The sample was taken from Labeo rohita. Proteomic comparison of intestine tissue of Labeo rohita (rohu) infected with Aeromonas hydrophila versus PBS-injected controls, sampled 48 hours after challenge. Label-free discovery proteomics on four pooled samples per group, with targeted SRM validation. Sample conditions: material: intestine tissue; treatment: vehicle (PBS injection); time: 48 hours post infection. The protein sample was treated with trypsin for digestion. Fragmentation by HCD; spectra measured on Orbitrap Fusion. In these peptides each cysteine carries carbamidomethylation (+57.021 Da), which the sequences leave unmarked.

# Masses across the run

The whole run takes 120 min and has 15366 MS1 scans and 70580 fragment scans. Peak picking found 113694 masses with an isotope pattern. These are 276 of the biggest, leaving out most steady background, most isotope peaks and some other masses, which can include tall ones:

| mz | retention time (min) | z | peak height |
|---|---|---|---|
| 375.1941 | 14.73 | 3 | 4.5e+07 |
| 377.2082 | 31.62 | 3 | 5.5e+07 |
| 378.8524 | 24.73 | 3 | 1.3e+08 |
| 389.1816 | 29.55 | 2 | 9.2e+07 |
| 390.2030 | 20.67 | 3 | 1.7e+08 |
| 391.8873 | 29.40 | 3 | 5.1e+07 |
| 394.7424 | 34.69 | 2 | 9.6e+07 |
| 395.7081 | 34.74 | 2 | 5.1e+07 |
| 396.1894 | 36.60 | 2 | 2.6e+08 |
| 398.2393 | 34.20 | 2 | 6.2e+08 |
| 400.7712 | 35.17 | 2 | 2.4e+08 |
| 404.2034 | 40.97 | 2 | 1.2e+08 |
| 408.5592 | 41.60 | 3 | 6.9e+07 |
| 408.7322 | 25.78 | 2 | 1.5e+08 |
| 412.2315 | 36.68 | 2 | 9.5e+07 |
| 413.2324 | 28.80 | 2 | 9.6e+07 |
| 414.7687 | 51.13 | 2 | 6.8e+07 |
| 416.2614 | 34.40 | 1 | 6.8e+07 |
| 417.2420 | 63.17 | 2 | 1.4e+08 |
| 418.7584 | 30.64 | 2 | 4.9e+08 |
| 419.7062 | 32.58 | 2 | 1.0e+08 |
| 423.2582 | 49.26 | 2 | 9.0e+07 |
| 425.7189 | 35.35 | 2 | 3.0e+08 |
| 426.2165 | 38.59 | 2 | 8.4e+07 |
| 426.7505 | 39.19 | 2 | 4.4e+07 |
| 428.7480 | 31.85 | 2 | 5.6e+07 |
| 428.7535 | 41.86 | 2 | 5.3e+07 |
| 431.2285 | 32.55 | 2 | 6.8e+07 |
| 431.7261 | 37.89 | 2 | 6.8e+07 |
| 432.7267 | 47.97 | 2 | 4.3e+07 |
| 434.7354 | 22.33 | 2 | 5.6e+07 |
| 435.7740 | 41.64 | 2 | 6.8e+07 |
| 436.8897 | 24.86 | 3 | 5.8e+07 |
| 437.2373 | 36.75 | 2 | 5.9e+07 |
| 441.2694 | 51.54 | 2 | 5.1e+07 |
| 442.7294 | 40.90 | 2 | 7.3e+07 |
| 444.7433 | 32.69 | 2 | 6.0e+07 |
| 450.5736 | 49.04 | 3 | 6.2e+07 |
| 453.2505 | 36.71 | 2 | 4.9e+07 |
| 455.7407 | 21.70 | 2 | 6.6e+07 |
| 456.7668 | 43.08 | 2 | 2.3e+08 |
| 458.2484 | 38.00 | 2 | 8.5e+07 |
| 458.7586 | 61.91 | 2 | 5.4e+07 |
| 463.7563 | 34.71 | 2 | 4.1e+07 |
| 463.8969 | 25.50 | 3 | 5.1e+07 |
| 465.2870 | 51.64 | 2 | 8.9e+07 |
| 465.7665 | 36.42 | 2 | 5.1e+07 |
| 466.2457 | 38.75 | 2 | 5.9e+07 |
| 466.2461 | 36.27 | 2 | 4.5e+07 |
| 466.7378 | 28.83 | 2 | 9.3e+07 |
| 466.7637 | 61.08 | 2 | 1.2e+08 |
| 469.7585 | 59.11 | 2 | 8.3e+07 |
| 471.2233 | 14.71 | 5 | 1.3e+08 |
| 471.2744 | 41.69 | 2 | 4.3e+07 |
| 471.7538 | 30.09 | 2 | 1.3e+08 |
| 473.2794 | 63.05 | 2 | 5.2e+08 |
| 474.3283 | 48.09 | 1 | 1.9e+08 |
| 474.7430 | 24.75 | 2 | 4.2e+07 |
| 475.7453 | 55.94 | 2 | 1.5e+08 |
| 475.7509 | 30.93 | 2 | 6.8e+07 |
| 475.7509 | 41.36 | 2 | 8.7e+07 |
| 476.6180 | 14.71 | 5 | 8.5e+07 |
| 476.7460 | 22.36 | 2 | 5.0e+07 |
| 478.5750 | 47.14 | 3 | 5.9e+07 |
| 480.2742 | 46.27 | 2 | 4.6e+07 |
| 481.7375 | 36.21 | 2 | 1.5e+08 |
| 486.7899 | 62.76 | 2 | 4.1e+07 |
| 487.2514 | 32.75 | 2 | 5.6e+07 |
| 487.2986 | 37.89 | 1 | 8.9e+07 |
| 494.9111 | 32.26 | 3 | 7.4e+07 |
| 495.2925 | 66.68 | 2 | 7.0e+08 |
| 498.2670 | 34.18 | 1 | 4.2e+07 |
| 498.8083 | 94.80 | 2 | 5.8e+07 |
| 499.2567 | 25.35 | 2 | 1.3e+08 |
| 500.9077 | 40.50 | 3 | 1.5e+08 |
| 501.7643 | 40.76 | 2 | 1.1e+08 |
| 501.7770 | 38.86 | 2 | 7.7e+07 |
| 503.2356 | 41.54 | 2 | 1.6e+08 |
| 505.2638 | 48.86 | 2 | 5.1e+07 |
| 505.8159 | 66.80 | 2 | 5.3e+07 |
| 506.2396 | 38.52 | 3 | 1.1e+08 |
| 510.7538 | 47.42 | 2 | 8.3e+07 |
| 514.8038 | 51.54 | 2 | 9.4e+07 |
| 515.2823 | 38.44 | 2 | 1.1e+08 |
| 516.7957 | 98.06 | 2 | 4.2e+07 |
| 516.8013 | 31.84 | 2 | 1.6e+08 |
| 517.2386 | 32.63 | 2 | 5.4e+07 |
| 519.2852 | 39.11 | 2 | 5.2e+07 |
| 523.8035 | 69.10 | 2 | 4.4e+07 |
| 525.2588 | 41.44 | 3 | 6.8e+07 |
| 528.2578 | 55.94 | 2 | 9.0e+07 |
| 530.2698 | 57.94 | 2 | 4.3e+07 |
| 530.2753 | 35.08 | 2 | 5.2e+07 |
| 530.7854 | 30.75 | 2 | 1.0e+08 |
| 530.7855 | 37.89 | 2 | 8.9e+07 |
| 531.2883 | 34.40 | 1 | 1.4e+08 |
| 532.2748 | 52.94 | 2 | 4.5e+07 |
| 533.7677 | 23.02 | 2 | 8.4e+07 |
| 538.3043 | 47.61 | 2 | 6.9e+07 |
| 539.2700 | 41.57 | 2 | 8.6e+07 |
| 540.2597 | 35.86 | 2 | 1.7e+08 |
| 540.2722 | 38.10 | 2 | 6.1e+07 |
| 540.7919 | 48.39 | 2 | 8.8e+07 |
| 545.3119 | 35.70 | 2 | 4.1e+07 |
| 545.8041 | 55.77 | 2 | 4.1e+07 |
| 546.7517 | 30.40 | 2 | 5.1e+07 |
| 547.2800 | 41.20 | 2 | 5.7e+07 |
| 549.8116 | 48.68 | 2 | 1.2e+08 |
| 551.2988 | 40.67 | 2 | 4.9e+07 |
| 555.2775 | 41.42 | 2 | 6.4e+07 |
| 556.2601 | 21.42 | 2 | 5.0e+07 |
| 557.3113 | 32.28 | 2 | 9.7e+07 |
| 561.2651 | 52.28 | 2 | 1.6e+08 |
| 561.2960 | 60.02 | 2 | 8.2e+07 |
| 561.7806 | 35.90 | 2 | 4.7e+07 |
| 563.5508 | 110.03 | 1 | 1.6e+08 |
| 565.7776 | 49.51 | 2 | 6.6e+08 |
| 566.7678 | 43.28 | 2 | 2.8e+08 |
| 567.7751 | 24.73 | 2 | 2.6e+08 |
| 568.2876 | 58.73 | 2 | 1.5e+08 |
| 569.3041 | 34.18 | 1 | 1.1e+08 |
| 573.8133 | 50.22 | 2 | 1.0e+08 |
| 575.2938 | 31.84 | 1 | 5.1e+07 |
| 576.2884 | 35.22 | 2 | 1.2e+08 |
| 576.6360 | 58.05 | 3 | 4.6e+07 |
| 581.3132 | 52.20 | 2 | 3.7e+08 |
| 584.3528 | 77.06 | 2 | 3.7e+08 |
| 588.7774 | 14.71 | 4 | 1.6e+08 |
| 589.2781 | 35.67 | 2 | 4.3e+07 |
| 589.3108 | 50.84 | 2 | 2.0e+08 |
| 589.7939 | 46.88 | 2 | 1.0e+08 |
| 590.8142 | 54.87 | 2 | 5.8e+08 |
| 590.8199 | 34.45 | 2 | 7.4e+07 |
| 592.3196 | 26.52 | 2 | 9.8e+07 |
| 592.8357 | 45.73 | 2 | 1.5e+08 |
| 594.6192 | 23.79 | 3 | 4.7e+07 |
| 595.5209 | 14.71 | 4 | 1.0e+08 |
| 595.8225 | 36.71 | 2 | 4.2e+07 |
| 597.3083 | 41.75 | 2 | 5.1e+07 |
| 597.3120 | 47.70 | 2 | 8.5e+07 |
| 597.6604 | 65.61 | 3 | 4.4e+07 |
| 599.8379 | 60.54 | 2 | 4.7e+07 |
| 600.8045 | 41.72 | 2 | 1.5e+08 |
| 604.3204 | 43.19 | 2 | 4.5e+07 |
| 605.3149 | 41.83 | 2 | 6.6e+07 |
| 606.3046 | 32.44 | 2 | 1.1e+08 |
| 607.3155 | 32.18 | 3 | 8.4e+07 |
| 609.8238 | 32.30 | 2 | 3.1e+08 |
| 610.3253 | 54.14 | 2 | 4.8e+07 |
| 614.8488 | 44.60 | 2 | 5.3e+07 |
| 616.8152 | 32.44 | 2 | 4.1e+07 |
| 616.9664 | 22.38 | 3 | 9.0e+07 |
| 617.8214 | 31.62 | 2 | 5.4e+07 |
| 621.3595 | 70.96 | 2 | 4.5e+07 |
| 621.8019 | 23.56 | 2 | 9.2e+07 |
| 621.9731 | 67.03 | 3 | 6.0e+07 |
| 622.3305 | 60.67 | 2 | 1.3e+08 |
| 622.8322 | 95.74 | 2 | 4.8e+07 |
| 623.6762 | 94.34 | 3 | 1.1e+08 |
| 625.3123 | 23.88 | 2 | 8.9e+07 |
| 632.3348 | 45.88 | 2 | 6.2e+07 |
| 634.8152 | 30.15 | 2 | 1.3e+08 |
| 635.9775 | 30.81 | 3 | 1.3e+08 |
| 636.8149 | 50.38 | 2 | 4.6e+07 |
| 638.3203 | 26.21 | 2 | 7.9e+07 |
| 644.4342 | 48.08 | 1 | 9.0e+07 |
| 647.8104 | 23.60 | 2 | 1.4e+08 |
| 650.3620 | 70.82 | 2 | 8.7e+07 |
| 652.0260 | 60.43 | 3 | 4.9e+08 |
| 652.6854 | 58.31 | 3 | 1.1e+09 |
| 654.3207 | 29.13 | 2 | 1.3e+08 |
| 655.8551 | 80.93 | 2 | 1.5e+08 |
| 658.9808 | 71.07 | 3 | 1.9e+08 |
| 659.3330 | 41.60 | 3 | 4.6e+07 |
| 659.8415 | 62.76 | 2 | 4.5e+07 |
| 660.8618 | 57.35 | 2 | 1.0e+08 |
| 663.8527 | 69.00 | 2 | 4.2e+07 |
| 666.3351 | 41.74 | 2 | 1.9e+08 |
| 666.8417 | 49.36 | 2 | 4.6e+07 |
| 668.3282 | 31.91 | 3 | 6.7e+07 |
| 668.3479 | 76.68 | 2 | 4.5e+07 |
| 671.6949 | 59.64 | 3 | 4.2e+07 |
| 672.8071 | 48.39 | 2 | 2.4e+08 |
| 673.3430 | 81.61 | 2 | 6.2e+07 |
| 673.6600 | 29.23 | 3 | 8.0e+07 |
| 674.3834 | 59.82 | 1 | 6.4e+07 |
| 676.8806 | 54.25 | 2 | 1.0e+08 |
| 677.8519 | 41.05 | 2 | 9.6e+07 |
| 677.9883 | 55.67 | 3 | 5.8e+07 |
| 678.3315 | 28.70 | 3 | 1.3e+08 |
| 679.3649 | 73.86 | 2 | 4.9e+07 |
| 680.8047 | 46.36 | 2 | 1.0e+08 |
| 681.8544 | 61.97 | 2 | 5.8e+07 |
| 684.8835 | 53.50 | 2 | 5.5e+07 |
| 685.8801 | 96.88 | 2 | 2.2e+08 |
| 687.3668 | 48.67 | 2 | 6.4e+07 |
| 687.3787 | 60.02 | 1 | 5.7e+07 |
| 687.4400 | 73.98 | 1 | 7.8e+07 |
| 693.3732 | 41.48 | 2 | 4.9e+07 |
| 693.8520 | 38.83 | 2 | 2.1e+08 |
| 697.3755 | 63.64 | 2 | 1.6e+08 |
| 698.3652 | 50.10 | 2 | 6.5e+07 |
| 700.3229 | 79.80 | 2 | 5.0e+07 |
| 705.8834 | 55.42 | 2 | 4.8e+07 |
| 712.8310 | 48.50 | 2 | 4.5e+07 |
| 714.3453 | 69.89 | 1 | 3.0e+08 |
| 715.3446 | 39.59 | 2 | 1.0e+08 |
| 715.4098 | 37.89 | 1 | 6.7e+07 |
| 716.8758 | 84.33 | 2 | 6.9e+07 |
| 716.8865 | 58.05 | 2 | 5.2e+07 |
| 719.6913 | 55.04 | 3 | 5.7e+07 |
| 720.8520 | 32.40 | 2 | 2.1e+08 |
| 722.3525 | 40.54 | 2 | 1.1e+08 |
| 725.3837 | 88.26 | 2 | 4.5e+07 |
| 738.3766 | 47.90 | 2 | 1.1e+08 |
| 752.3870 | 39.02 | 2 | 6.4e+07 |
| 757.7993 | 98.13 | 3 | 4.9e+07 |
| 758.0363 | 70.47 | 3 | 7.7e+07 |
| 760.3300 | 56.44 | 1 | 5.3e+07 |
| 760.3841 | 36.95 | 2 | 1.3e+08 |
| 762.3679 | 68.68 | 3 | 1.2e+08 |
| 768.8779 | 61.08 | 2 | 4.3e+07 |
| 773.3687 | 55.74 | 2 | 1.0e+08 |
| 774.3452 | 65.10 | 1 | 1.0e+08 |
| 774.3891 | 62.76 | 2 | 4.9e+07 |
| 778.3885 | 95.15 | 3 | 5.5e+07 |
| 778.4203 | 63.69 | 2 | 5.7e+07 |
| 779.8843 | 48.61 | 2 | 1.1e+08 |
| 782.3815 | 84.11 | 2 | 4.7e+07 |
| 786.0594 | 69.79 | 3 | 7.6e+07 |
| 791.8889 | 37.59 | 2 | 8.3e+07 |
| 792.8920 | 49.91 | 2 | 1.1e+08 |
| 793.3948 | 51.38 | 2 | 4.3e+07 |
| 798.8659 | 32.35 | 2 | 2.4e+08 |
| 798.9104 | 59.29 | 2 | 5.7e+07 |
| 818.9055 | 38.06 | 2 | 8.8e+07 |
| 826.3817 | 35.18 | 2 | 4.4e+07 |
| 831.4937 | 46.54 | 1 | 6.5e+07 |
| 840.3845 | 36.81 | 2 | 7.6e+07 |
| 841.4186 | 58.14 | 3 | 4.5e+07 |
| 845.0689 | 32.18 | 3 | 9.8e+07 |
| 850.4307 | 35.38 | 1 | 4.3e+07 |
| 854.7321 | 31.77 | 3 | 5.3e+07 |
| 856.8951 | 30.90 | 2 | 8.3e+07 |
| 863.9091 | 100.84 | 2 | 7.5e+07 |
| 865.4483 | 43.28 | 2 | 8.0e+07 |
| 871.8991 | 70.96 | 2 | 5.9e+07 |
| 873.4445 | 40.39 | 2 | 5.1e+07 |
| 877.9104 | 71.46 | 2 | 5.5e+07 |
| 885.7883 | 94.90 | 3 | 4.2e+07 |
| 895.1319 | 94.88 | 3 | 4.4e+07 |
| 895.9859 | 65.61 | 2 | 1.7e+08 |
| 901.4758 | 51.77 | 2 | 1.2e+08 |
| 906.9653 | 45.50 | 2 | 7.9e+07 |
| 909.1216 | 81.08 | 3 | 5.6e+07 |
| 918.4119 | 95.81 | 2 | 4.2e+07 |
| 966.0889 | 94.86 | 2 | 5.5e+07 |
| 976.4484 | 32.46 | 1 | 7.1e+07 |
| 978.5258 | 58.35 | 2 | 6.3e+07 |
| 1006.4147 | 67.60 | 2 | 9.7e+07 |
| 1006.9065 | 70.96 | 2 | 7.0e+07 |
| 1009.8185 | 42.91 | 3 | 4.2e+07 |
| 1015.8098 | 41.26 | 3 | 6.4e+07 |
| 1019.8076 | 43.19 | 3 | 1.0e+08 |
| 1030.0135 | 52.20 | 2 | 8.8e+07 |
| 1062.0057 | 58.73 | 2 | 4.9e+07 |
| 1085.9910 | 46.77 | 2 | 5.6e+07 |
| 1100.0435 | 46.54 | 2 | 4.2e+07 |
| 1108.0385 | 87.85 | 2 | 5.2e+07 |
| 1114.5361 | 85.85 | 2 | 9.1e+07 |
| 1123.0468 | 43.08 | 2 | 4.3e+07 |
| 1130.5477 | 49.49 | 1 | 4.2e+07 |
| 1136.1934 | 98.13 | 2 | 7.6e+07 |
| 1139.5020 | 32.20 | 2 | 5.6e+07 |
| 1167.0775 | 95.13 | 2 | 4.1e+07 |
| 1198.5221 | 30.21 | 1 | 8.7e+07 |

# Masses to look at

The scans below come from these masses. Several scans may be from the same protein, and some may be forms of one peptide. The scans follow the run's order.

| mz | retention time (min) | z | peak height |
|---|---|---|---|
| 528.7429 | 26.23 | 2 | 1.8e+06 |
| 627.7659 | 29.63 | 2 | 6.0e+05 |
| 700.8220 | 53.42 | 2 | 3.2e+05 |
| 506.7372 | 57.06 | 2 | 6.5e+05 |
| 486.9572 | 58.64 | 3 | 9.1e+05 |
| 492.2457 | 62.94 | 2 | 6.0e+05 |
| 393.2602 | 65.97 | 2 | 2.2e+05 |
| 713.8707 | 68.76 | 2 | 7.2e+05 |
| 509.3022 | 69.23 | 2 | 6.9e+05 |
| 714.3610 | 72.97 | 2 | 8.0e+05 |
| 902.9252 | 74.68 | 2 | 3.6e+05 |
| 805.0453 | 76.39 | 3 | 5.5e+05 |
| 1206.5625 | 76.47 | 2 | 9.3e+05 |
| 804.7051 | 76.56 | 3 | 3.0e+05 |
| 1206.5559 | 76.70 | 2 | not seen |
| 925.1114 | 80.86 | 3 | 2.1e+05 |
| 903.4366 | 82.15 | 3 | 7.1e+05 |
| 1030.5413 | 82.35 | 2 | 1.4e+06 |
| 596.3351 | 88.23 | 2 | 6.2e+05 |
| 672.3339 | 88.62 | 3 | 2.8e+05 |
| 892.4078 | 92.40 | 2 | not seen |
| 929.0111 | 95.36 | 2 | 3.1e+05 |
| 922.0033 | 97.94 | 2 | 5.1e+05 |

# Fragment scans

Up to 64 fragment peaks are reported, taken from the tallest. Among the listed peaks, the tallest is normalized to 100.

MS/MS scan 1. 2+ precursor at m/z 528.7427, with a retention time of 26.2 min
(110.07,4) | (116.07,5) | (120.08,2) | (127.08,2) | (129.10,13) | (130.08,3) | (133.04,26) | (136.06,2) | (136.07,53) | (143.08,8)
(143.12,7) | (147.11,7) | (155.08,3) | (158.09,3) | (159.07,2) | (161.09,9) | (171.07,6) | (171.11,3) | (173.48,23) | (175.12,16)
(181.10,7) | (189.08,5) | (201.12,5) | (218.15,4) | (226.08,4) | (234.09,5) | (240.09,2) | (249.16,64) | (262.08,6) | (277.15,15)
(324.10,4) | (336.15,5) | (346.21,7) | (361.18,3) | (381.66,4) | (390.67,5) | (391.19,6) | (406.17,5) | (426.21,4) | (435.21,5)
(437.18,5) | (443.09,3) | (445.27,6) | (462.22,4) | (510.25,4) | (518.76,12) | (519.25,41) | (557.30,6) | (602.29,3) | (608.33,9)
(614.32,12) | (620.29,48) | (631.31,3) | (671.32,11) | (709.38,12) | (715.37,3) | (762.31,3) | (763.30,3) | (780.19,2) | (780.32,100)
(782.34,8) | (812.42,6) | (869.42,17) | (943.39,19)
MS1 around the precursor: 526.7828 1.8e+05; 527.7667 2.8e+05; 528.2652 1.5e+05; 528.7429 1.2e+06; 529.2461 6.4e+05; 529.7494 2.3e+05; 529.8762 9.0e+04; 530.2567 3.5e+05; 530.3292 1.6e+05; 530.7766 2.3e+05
Likeliest peptide: LYCTGASER [0.99]
Fragment assignments:
* 780.32 = y7
* 249.16 = a2
* 136.07 = imm. Y
* 620.29 = y6
* 519.25 = y5
* 133.04 = imm. C(cam)
* 943.39 = y8
* 175.12 = y1
* 277.15 = b2
* 262.08 = CT internal
* 391.19 = y3
* 234.09 = CT-CO internal
* 437.18 = b3
* 390.67 = y7^2
* 324.10 = YC internal
* 381.66 = y7-H2O^2
* 462.22 = y4
* 763.30 = y7-NH3
* 762.31 = y7-H2O
* 158.09 = y1-NH3
* 602.29 = y6-H2O
* 159.07 = TG internal

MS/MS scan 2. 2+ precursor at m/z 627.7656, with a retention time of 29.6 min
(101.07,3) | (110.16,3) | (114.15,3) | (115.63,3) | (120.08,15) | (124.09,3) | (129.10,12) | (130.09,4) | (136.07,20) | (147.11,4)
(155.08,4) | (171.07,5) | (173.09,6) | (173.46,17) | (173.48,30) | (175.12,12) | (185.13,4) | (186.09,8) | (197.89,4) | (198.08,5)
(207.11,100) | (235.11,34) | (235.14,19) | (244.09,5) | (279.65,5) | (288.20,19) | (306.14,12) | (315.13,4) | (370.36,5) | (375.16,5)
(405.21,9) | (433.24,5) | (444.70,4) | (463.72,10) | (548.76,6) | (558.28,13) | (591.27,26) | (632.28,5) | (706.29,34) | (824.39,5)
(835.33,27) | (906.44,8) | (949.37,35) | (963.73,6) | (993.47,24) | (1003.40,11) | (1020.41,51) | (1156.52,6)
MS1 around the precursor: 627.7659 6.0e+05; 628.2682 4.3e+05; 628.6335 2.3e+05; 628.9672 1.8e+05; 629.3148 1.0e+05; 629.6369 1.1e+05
Likeliest peptide: SFANEDGETER [0.99]
Fragment assignments:
* 207.11 = a2
* 1020.41 = y9
* 949.37 = y8
* 706.29 = y6
* 235.11 = b2
* 835.33 = y7
* 591.27 = y5
* 120.08 = imm. F
* 175.12 = y1
* 306.14 = b3
* 405.21 = y3
* 186.09 = AN internal
* 244.09 = NE internal
* 315.13 = ANE internal

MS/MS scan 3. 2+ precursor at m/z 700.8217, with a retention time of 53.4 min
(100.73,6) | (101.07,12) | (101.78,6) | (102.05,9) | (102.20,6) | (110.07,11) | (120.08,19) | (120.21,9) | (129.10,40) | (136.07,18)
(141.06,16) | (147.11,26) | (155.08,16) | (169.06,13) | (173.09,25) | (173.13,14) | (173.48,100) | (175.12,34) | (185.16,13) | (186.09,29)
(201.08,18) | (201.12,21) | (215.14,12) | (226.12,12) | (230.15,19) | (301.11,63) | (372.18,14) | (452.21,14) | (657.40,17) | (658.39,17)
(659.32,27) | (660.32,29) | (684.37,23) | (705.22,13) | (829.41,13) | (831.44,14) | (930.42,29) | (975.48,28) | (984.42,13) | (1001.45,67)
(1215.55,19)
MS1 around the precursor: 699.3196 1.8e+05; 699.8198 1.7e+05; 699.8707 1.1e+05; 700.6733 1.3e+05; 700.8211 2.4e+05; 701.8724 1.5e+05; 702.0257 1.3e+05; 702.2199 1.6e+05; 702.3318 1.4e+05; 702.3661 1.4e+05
Likeliest peptide: ANDVATETFSSMK [0.99]
Fragment assignments:
* 1001.45 = y9
* 301.11 = b3
* 129.10 = y1-H2O
* 930.42 = y8
* 186.09 = b2
* 147.11 = y1
* 1215.55 = y11
* 120.08 = imm. F
* 452.21 = y4
* 169.06 = b2-NH3
* 102.05 = imm. E

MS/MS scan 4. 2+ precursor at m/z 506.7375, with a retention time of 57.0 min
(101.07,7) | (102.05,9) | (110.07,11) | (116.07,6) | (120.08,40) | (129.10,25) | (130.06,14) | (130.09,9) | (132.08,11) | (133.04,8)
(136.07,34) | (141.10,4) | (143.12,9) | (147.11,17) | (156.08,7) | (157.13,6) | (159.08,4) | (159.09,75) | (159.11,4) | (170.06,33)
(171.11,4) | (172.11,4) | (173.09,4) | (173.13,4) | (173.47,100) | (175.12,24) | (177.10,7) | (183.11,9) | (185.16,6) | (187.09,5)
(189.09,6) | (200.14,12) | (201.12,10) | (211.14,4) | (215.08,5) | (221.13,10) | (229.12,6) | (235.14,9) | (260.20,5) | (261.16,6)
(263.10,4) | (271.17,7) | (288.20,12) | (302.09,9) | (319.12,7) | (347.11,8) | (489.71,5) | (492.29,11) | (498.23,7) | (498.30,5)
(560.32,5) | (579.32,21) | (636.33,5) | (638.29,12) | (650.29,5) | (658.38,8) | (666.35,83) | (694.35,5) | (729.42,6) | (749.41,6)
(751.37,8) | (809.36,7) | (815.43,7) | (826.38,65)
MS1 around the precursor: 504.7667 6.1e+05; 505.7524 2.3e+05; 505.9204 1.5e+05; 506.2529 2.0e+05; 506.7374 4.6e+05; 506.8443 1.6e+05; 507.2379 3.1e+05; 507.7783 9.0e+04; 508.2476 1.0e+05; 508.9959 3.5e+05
Likeliest peptide: WCSSGFLR [0.99]
Fragment assignments:
* 666.35 = y6
* 159.09 = imm. W
* 826.38 = y7
* 120.08 = imm. F
* 175.12 = y1
* 579.32 = y5
* 288.20 = y2
* 492.29 = y4
* 347.11 = b2
* 133.04 = imm. C(cam)
* 271.17 = y2-NH3
* 809.36 = y7-NH3
* 319.12 = a2
* 261.16 = FL internal

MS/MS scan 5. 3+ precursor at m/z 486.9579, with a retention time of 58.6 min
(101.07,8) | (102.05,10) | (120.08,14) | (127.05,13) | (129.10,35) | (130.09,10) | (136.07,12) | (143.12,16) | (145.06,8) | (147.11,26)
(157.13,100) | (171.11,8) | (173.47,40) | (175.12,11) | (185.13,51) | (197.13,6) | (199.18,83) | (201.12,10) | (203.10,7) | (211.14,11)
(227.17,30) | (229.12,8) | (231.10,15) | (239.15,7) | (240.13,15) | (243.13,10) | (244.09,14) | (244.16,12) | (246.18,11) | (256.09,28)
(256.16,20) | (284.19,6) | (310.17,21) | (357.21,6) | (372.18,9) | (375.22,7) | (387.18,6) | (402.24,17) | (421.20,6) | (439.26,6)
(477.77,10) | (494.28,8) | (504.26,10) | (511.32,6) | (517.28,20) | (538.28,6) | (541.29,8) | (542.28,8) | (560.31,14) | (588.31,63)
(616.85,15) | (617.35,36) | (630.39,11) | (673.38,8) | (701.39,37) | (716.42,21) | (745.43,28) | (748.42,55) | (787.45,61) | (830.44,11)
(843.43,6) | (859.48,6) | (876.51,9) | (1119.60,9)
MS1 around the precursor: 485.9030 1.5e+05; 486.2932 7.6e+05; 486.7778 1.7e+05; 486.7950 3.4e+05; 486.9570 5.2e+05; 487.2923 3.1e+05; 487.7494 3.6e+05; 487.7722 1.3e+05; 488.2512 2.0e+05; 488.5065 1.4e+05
Likeliest peptide: ILLDQKPLVEYK [0.99]
Fragment assignments:
* 199.18 = a2
* 748.42 = y6
* 129.10 = y1-H2O
* 227.17 = b2
* 147.11 = y1
* 310.17 = y2
* 616.85 = y10^2
* 560.31 = y9^2
* 136.07 = imm. Y
* 130.09 = y1-NH3
* 102.05 = imm. E
* 876.51 = y7
* 1119.60 = y9
* 673.38 = y11^2
* 101.07 = imm. Q
* 494.28 = y8-NH3^2
* 859.48 = y7-NH3
* 538.28 = y4
* 421.20 = y3-H2O
Another precursor seems to contribute: ALAVLEEVK (2+, m/z 486.29): b2 185.13, y2 246.18, b3 256.16, y3 375.22, y4 504.26, y5 617.35, y6 716.42, y7 787.45

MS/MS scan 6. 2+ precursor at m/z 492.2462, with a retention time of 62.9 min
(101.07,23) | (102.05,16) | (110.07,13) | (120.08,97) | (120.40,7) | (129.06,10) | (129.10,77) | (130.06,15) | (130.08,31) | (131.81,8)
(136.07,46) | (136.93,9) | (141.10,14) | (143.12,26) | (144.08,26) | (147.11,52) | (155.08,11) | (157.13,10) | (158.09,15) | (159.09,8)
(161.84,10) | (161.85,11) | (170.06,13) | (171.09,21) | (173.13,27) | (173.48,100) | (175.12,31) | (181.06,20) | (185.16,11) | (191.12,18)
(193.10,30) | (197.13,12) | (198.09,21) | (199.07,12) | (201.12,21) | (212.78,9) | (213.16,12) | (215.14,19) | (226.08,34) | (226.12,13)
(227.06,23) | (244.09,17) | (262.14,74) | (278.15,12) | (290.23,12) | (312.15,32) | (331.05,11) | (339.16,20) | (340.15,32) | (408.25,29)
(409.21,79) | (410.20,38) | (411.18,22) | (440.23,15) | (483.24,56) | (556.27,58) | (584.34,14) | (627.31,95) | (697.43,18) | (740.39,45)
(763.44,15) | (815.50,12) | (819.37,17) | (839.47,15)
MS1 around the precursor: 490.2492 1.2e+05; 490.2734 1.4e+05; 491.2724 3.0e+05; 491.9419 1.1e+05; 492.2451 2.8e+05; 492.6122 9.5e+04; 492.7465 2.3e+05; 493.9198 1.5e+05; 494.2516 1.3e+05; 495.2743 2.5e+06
Likeliest peptide: QDIAFFDK [0.99]
Fragment assignments:
* 120.08 = imm. F
* 627.31 = y5
* 409.21 = y3
* 129.10 = y1-H2O
* 262.14 = y2
* 556.27 = y4
* 483.24 = precursor-H2O^2
* 147.11 = y1
* 740.39 = y6
* 410.20 = b4-H2O
* 226.08 = b2-H2O
* 340.15 = b3-NH3
* 130.08 = y1-NH3
* 101.07 = a1
* 227.06 = b2-NH3
* 411.18 = b4-NH3
* 339.16 = b3-H2O
* 244.09 = b2
* 819.37 = b7-H2O

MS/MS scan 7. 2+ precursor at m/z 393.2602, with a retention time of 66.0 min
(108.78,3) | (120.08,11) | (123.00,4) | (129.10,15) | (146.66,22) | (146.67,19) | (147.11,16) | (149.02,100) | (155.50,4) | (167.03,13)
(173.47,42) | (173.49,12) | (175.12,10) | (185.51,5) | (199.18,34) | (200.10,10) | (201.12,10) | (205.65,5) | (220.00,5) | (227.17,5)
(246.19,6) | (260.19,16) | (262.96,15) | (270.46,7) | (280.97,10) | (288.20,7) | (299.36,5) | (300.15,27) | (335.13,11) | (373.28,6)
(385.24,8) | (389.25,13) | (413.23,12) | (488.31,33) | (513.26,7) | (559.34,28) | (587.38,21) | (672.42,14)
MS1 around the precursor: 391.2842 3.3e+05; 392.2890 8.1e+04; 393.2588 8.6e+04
Likeliest peptide: LLADILK [0.95]
Fragment assignments:
* 199.18 = a2
* 488.31 = y4
* 559.34 = y5
* 300.15 = LAD internal
* 147.11 = y1
* 260.19 = y2
* 129.10 = y1-H2O
* 672.42 = y6
* 413.23 = b4
* 385.24 = a4
* 373.28 = y3
* 227.17 = b2

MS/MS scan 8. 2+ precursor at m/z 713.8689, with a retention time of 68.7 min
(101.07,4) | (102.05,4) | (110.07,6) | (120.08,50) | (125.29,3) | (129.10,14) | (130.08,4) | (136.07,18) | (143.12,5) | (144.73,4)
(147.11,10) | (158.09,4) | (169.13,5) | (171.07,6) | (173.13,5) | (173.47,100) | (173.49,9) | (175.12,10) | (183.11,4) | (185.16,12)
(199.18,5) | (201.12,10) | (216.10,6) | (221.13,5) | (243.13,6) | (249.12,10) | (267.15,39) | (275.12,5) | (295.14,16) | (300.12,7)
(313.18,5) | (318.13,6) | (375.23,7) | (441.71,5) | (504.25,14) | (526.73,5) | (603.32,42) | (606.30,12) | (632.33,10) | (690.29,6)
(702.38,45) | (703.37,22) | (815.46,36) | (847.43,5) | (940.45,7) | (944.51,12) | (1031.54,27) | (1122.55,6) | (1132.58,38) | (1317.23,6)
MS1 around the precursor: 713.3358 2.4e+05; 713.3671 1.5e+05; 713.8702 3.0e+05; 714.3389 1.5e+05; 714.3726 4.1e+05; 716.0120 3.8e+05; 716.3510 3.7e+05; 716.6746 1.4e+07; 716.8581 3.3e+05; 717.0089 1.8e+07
Likeliest peptide: FFTSELVVTNGGR [0.99]
Fragment assignments:
* 120.08 = imm. F
* 702.38 = y7
* 603.32 = y6
* 267.15 = a2
* 1132.58 = y11
* 815.46 = y8
* 1031.54 = y10
* 295.14 = b2
* 504.25 = y5
* 944.51 = y9
* 175.12 = y1
* 249.12 = FT internal
* 201.12 = VT internal
* 216.10 = TN internal
* 243.13 = EL internal
* 173.13 = VT-CO internal
* 221.13 = FT-CO internal
* 102.05 = imm. E
* 158.09 = y1-NH3
* 183.11 = VT-H2O internal

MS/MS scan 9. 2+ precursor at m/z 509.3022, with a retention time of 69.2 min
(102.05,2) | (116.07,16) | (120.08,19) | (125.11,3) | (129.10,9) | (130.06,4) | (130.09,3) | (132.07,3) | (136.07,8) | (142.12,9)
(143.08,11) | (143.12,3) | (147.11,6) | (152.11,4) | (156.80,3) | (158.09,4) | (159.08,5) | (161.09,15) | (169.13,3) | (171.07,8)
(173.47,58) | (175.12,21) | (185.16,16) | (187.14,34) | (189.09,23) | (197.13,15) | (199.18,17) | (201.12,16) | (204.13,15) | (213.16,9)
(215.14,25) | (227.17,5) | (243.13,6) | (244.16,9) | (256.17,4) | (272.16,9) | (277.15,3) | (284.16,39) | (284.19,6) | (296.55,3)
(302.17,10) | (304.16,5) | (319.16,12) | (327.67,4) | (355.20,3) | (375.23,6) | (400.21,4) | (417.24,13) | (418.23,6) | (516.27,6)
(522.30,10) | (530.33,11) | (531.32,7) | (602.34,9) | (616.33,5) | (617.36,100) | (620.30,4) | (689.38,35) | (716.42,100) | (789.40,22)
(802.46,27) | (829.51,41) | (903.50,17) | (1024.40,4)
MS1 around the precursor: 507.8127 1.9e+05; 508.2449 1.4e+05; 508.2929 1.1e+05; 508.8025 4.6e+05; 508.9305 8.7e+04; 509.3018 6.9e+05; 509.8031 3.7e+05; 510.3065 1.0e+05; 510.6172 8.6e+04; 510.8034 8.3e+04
Likeliest peptide: STIVSLLER [0.99]
Fragment assignments:
* 716.42 = y6
* 617.36 = y5
* 829.51 = y7
* 284.16 = b3-H2O
* 189.09 = b2
* 175.12 = y1
* 199.18 = LL-CO internal
* 201.12 = SL internal
* 185.16 = IV-CO internal
* 161.09 = a2
* 417.24 = y3
* 530.33 = y4
* 302.17 = b3
* 213.16 = IV internal
* 171.07 = b2-H2O
* 243.13 = LE internal
* 227.17 = LL internal
* 304.16 = y2
* 158.09 = y1-NH3
* 400.21 = y3-NH3
* 102.05 = imm. E
Another precursor seems to contribute: LTLSALVDGK (2+, m/z 508.80): y1 147.11, y2 204.13, b2 215.14, y3 319.16, y4 418.23, y6 602.34, y7 689.38, y8 802.46, y9 903.50

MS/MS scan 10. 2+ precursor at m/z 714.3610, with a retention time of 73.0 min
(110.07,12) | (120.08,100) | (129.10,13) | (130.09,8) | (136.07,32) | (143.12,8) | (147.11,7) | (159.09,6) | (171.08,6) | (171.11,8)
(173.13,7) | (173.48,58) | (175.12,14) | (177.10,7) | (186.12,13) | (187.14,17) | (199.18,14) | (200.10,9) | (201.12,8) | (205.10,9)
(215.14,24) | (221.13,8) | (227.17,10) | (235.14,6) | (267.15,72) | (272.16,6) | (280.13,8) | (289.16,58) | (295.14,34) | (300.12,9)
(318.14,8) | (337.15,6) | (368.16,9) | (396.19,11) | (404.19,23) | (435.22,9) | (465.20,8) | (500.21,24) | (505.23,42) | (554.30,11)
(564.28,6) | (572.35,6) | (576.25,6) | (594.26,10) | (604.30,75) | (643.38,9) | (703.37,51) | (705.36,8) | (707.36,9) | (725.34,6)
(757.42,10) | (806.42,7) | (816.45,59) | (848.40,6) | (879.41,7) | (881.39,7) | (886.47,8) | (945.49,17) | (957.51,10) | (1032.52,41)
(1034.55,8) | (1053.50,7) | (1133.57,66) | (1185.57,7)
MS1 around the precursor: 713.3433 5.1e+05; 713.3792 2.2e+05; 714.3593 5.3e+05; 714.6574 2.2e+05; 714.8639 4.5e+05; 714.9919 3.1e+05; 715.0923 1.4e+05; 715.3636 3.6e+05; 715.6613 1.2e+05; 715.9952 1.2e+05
Relative to scan 8, this peptide measures about 0.98 Da heavier. Shared peaks include scan 8's b2 and y1. Shifted by that mass: scan 8's y5 to 505.23, y6 to 604.30, y7 to 703.37, y8 to 816.45, y9 to 945.49.
Likeliest peptide: FFTSELVVTN[+0.9840]GGR [0.99]
Fragment assignments:
* 120.08 = imm. F
* 604.30 = y6
* 267.15 = a2
* 1133.57 = y11
* 816.45 = y8
* 289.16 = y3
* 703.37 = y7
* 505.23 = y5
* 1032.52 = y10
* 295.14 = b2
* 404.19 = y4
* 945.49 = y9
* 175.12 = y1
* 396.19 = b3
* 465.20 = b4-H2O
* 201.12 = VT internal
* 173.13 = VT-CO internal
* 725.34 = b6

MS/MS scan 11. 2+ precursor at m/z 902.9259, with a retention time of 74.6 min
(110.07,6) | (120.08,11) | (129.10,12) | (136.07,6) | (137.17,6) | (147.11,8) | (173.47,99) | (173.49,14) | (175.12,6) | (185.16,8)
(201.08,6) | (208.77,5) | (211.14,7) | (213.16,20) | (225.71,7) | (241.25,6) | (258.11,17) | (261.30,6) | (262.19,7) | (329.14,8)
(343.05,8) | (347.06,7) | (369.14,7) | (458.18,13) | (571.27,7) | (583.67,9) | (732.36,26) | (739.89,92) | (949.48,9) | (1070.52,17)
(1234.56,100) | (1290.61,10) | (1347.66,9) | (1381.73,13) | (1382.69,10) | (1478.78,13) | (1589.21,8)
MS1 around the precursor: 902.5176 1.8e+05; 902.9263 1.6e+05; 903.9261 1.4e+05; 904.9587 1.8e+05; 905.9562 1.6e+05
Likeliest peptide: EAGEAIPFEEPPESFR [0.90]
Fragment assignments:
* 1234.56 = y10
* 732.36 = y6
* 258.11 = b3
* 458.18 = b5
* 120.08 = imm. F
* 1347.66 = y11
* 571.27 = b6
* 369.14 = b4-H2O
* 175.12 = y1
* 201.08 = b2

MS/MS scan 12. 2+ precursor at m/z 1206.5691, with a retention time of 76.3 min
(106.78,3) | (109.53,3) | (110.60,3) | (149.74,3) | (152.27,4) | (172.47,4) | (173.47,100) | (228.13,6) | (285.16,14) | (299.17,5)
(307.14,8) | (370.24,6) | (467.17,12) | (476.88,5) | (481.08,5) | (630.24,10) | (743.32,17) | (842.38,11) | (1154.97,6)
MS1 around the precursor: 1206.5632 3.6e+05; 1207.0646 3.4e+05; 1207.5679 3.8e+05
Likeliest peptide: VQGLQGSGDDTALNDVVLYCCK [0.90]
Fragment assignments:
* 743.32 = y5
* 285.16 = b3
* 467.17 = y3
* 842.38 = b9
* 630.24 = y4
* 307.14 = y2
* 228.13 = b2

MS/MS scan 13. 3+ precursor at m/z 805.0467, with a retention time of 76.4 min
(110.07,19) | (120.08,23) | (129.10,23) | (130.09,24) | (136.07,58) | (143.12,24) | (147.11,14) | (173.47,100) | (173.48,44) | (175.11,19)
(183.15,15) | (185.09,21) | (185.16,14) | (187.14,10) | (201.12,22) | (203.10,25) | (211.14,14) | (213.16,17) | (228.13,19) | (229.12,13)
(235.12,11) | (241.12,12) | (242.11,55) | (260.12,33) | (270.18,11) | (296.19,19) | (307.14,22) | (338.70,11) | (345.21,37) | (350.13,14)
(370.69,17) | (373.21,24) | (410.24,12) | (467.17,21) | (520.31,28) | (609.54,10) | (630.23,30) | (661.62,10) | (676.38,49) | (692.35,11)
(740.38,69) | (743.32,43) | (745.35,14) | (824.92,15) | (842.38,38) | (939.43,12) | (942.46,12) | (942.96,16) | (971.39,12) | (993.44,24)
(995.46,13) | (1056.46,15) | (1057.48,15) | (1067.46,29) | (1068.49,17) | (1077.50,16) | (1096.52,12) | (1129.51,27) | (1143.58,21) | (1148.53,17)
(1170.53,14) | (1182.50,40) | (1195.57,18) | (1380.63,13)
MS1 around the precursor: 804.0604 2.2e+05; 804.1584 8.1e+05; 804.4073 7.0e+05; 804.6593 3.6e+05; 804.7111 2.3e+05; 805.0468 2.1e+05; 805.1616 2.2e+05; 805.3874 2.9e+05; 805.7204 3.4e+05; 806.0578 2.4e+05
Likeliest peptide: VQGLQGSGDDTALNDVVLYCCK picked at isotope +1 [0.90]
Fragment assignments:
* 136.07 = imm. Y
* 743.32 = y5
* 842.38 = b9
* 630.23 = y4
* 1129.51 = b12
* 130.09 = y1-NH3
* 129.10 = y1-H2O
* 307.14 = y2
* 467.17 = y3
* 228.13 = b2
* 147.11 = y1
* 1170.53 = y9

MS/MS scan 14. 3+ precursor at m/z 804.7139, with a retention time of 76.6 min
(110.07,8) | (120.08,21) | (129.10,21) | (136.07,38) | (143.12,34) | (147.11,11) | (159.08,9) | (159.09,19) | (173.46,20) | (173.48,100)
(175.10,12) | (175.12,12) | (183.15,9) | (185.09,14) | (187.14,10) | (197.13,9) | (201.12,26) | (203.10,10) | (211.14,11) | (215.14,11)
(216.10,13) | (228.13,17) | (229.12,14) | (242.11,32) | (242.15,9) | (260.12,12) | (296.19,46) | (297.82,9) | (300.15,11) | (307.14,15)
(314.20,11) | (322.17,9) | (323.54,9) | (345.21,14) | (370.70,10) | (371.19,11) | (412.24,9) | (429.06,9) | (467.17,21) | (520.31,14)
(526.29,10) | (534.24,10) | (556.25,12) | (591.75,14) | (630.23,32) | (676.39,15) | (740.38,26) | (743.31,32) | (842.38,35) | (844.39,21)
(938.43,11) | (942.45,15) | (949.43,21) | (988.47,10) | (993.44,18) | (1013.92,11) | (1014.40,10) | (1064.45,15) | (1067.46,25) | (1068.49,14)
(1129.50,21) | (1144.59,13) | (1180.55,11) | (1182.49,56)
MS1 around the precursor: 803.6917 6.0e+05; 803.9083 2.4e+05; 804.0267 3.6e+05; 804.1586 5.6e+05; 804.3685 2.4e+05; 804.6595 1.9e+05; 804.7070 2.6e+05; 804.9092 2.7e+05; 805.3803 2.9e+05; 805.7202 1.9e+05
The same neutral mass as scan 12, at another charge and at about the same time. The peaks in common include that scan's b2, y2, y3, y4 and y5.
Likeliest peptide: VQGLQGSGDDTALNDVVLYCCK [0.90]
Fragment assignments:
* 136.07 = imm. Y
* 842.38 = y6
* 630.23 = y4
* 743.31 = y5
* 1129.50 = b12
* 467.17 = y3
* 129.10 = y1-H2O
* 228.13 = b2
* 307.14 = y2
* 147.11 = y1
* 526.29 = b5

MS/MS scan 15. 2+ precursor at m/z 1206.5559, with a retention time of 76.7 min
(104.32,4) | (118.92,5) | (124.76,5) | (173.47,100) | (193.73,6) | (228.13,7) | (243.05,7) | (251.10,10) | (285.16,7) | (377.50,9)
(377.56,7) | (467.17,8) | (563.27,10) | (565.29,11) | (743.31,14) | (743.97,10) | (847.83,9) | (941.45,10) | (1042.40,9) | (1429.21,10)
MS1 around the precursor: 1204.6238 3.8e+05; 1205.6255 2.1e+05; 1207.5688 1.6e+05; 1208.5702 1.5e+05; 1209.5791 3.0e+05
The same neutral mass as scan 14, in a different charge state and at about the same time. Shared peaks include scan 14's b2, y3 and y5.
Likeliest peptide: VQGLQGSGDDTALNDVVLYCCK [0.60]
Fragment assignments:
* 743.31 = y5
* 941.45 = y7
* 467.17 = y3
* 228.13 = b2
* 285.16 = b3

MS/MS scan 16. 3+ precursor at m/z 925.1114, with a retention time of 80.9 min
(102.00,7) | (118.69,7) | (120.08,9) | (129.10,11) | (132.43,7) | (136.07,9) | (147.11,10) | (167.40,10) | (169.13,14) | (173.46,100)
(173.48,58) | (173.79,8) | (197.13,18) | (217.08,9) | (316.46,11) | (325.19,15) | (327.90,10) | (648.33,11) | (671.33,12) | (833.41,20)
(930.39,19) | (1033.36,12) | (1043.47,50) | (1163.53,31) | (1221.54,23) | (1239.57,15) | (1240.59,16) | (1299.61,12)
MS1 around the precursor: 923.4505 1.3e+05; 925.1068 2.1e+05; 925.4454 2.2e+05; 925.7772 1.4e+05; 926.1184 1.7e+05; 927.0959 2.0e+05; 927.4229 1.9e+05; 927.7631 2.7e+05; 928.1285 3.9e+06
Likeliest peptide: LSNSFHDEIPVQSGVGSWGQWTDVK [0.90]
Fragment assignments:
* 1043.47 = b9
* 1163.53 = y10
* 1221.54 = y22-NH3^2
* 833.41 = y7
* 930.39 = b8
* 325.19 = PVQ internal
* 1239.57 = b11
* 648.33 = y5
* 129.10 = y1-H2O
* 147.11 = y1
* 120.08 = imm. F

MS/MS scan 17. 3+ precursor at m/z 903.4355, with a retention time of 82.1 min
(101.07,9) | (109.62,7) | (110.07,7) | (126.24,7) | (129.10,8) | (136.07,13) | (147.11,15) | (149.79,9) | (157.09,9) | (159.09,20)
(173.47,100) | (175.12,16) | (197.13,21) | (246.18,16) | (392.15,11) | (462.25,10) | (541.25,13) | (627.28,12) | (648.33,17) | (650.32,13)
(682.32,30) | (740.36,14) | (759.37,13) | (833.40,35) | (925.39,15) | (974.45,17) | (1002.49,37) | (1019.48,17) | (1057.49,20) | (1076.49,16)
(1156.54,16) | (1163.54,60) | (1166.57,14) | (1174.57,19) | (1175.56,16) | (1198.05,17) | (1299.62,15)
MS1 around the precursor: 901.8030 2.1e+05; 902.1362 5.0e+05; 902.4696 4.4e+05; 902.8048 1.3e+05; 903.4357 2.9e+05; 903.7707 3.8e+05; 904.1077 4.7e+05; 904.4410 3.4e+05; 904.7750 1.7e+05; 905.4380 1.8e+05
Likeliest peptide: LSSSDHIYATVQSGVGSWGQWTDVK [0.90]
Fragment assignments:
* 1163.54 = y10
* 833.40 = y7
* 159.09 = imm. W
* 1057.49 = b10-H2O
* 1174.57 = b11
* 974.45 = b9
* 648.33 = y5
* 1019.48 = y8
* 246.18 = y2
* 1156.54 = b11-H2O
* 147.11 = y1
* 740.36 = b7
* 759.37 = y6-NH3
* 136.07 = imm. Y
* 627.28 = b6
* 462.25 = y4
* 101.07 = imm. Q
* 129.10 = y1-H2O
* 110.07 = imm. H

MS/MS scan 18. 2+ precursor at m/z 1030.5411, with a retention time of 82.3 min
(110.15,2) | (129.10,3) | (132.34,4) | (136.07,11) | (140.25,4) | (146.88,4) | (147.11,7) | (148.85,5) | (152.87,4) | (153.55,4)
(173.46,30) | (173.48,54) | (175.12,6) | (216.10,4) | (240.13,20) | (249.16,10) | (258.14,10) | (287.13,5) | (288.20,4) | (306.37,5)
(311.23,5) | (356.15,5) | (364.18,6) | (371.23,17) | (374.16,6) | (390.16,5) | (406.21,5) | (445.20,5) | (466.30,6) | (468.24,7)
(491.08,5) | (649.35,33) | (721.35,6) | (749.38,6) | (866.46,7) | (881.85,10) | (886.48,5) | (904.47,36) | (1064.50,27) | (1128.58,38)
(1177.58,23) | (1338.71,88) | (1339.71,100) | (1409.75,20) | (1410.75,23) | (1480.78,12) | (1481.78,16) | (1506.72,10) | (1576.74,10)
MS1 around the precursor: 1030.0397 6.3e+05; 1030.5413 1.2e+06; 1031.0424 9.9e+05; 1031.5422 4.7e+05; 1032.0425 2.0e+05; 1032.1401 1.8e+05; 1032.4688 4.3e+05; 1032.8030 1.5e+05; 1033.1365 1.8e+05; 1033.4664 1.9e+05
Likeliest peptide: GTVLLADNVICPGTPEYLK [0.90]
Fragment assignments:
* 904.47 = y8
* 649.35 = y5
* 1064.50 = y9
* 1177.58 = y10
* 240.13 = b3-H2O
* 371.23 = b4
* 136.07 = imm. Y
* 258.14 = b3
* 1576.74 = y14
* 866.46 = b9-NH3
* 147.11 = y1
* 466.30 = b5-H2O
* 390.16 = PEY internal

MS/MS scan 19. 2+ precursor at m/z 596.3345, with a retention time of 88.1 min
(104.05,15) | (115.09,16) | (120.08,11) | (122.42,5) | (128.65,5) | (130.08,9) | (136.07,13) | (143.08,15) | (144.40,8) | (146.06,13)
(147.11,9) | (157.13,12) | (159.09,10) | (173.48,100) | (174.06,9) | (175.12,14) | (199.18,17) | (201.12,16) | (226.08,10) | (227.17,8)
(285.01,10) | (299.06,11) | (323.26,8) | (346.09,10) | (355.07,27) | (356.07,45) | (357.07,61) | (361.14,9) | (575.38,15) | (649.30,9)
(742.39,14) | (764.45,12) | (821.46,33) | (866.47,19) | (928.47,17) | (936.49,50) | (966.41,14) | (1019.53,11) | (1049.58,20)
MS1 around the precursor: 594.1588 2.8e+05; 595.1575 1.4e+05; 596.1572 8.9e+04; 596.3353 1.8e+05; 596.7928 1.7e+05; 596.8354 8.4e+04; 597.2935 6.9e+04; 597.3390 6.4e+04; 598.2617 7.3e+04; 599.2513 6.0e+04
Likeliest peptide: AAIDGYLDLLK [0.99]
Fragment assignments:
* 936.49 = y8
* 821.46 = y7
* 1049.58 = y9
* 115.09 = a2
* 143.08 = b2
* 136.07 = imm. Y
* 764.45 = y6
* 130.08 = y1-NH3
* 147.11 = y1

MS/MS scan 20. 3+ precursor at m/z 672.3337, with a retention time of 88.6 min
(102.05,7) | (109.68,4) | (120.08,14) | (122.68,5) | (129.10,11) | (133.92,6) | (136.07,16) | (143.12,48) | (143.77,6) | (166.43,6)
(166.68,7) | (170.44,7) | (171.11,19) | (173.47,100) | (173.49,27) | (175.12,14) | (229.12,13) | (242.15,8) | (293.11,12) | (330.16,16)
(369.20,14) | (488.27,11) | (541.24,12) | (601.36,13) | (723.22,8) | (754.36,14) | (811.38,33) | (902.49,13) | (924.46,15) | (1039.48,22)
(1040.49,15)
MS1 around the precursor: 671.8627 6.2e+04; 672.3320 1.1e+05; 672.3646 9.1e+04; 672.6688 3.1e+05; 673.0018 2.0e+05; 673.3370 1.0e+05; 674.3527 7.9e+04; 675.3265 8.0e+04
Likeliest peptide: GITDLYEALDLGNVGDGHR [0.90]
Fragment assignments:
* 143.12 = a2
* 811.38 = y8
* 1039.48 = y10
* 171.11 = b2
* 136.07 = imm. Y
* 330.16 = ITD internal
* 924.46 = y9
* 754.36 = y7
* 175.12 = y1
* 369.20 = y3
* 541.24 = y5
* 102.05 = imm. E

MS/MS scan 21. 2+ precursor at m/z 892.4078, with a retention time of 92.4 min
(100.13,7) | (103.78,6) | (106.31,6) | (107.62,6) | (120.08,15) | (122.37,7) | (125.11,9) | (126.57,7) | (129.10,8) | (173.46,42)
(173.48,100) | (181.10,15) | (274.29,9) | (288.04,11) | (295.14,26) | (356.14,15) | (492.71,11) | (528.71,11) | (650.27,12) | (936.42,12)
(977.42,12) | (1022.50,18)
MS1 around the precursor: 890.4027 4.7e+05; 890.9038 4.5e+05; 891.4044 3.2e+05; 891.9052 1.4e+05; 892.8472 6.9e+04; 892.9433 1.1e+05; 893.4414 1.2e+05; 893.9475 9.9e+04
Likeliest peptide: no peptide assigned

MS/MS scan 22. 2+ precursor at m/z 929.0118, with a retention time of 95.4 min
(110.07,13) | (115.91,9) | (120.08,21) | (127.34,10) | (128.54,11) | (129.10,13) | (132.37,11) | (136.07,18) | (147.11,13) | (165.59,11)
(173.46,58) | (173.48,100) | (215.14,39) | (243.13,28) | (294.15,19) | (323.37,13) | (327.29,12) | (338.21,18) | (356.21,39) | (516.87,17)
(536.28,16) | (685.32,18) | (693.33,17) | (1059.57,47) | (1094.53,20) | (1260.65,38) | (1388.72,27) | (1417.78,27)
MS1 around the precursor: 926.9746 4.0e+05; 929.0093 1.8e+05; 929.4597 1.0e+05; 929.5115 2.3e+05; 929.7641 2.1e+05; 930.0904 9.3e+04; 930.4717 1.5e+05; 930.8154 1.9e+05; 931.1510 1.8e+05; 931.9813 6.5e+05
Likeliest peptide: EIILQSNPLLEAFGNAK [0.90]
Fragment assignments:
* 1059.57 = y10
* 356.21 = b3
* 215.14 = a2
* 1260.65 = y12
* 243.13 = b2
* 1388.72 = y13
* 120.08 = imm. F
* 338.21 = b3-H2O
* 536.28 = y5
* 129.10 = y1-H2O
* 147.11 = y1

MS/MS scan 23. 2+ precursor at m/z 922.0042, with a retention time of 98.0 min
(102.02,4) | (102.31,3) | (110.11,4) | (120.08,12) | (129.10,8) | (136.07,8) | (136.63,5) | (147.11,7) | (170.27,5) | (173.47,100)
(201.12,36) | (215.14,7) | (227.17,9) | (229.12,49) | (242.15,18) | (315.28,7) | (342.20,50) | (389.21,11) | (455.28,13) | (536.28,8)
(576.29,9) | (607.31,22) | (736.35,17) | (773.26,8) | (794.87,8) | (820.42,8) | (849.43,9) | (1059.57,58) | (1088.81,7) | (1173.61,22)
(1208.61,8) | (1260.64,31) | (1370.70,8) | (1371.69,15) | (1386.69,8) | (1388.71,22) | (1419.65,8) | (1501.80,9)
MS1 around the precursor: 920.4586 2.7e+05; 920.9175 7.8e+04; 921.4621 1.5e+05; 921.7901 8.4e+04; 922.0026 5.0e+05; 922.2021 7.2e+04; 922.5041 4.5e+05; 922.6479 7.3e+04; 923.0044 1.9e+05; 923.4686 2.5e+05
Likeliest peptide: DIILQSNPLLEAFGNAK [0.99]
Fragment assignments:
* 1059.57 = y10
* 342.20 = b3
* 229.12 = b2
* 201.12 = a2
* 1260.64 = y12
* 1388.71 = y13
* 607.31 = y6
* 1173.61 = y11
* 242.15 = LQ internal
* 736.35 = y7
* 1371.69 = y13-NH3
* 455.28 = b4
* 120.08 = imm. F
* 389.21 = y4
* 227.17 = II internal
* 1501.80 = y14
* 1370.70 = y13-H2O
* 536.28 = y5
* 129.10 = y1-H2O
* 147.11 = y1

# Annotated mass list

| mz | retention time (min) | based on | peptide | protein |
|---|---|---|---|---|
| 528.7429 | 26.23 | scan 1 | LYCTGASER | Vitelline membrane outer layer 1-like protein (A0A498M278) |
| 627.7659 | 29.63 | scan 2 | SFANEDGETER | Antigen peptide transporter 1 (A0ABQ8LWA4) |
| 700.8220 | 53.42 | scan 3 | ANDVATETFSSMK | Antigen peptide transporter 1 (A0ABQ8LWA4) |
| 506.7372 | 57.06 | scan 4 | WCSSGFLR | Vitelline membrane outer layer 1-like protein (A0A498M278) |
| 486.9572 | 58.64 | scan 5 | ILLDQKPLVEYK | Antigen peptide transporter 1 (A0ABQ8LWA4) |
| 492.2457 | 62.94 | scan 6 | QDIAFFDK | Antigen peptide transporter 1 (A0ABQ8LWA4) |
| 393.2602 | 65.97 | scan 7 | LLADILK | Leucine-rich PPR motif-containing protein, mitochondrial (A0A498N968) |
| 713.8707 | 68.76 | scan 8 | FFTSELVVTNGGR | Vitelline membrane outer layer 1-like protein (A0A498M278) |
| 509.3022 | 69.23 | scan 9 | STIVSLLER | Antigen peptide transporter 1 (A0ABQ8LWA4) |
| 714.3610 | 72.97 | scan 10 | FFTSELVVTN[+0.9840]GGR | Vitelline membrane outer layer 1-like protein (A0A498M278) |
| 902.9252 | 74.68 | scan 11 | EAGEAIPFEEPPESFR | Leucine-rich PPR motif-containing protein, mitochondrial (A0A498N968) |
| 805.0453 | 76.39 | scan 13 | VQGLQGSGDDTALNDVVLYCCK picked at isotope +1 | Vitelline membrane outer layer 1-like protein (A0A498M278) |
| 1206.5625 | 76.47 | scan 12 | VQGLQGSGDDTALNDVVLYCCK | Vitelline membrane outer layer 1-like protein (A0A498M278) |
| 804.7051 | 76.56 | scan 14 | VQGLQGSGDDTALNDVVLYCCK | Vitelline membrane outer layer 1-like protein (A0A498M278) |
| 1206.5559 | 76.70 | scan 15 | VQGLQGSGDDTALNDVVLYCCK (uncertain) | Vitelline membrane outer layer 1-like protein (A0A498M278), if the peptide is right |
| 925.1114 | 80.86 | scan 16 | LSNSFHDEIPVQSGVGSWGQWTDVK | Vitelline membrane outer layer 1-like protein (A0A498M278) |
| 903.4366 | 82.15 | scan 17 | LSSSDHIYATVQSGVGSWGQWTDVK | Vitelline membrane outer layer 1-like protein (A0A498M278) |
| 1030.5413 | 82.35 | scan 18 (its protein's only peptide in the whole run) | GTVLLADNVICPGTPEYLK | catechol O-methyltransferase (A0A498L494) (rests on one peptide) |
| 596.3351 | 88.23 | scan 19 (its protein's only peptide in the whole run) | AAIDGYLDLLK | Ankyrin repeat and SAM domain-containing 4B-like protein (A0A498LFB4) (rests on one peptide) |
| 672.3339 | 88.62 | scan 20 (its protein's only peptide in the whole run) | GITDLYEALDLGNVGDGHR | ADP-ribosylation factor 9 (A0A498N6B9) (rests on one peptide) |
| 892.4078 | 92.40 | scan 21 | unassigned | - |
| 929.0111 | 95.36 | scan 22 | EIILQSNPLLEAFGNAK | a variant or close relative of Unconventional myosin-Ie (A0ABQ8LWP4) |
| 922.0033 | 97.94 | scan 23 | DIILQSNPLLEAFGNAK | Unconventional myosin-Ie (A0ABQ8LWP4) |

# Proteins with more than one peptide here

- Scans 1, 4, 8, 10, 12, 13, 14, 16 and 17: 6 peptides of Vitelline membrane outer layer 1-like protein (ROHU_009580, A0A498M278). These scans cover residues 35-47, 86-119, 272-304 and 364-385 of its 385 residues. Scan 15 may belong here too.
- Scans 2, 3, 5, 6 and 9: 5 peptides of Antigen peptide transporter 1 (H4Q32_017174, A0ABQ8LWA4). These scans cover residues 244-251, 336-348, 352-362, 518-526 and 535-546 of its 729 residues.
- Scans 7 and 11: 2 peptides of Leucine-rich PPR motif-containing protein, mitochondrial (ROHU_019383, A0A498N968). These scans cover residues 1024-1030 and 1413-1428 of its 1447 residues.
- Scans 22 and 23: 2 peptides of Unconventional myosin-Ie (H4Q32_017371, A0ABQ8LWP4) or of its close relatives.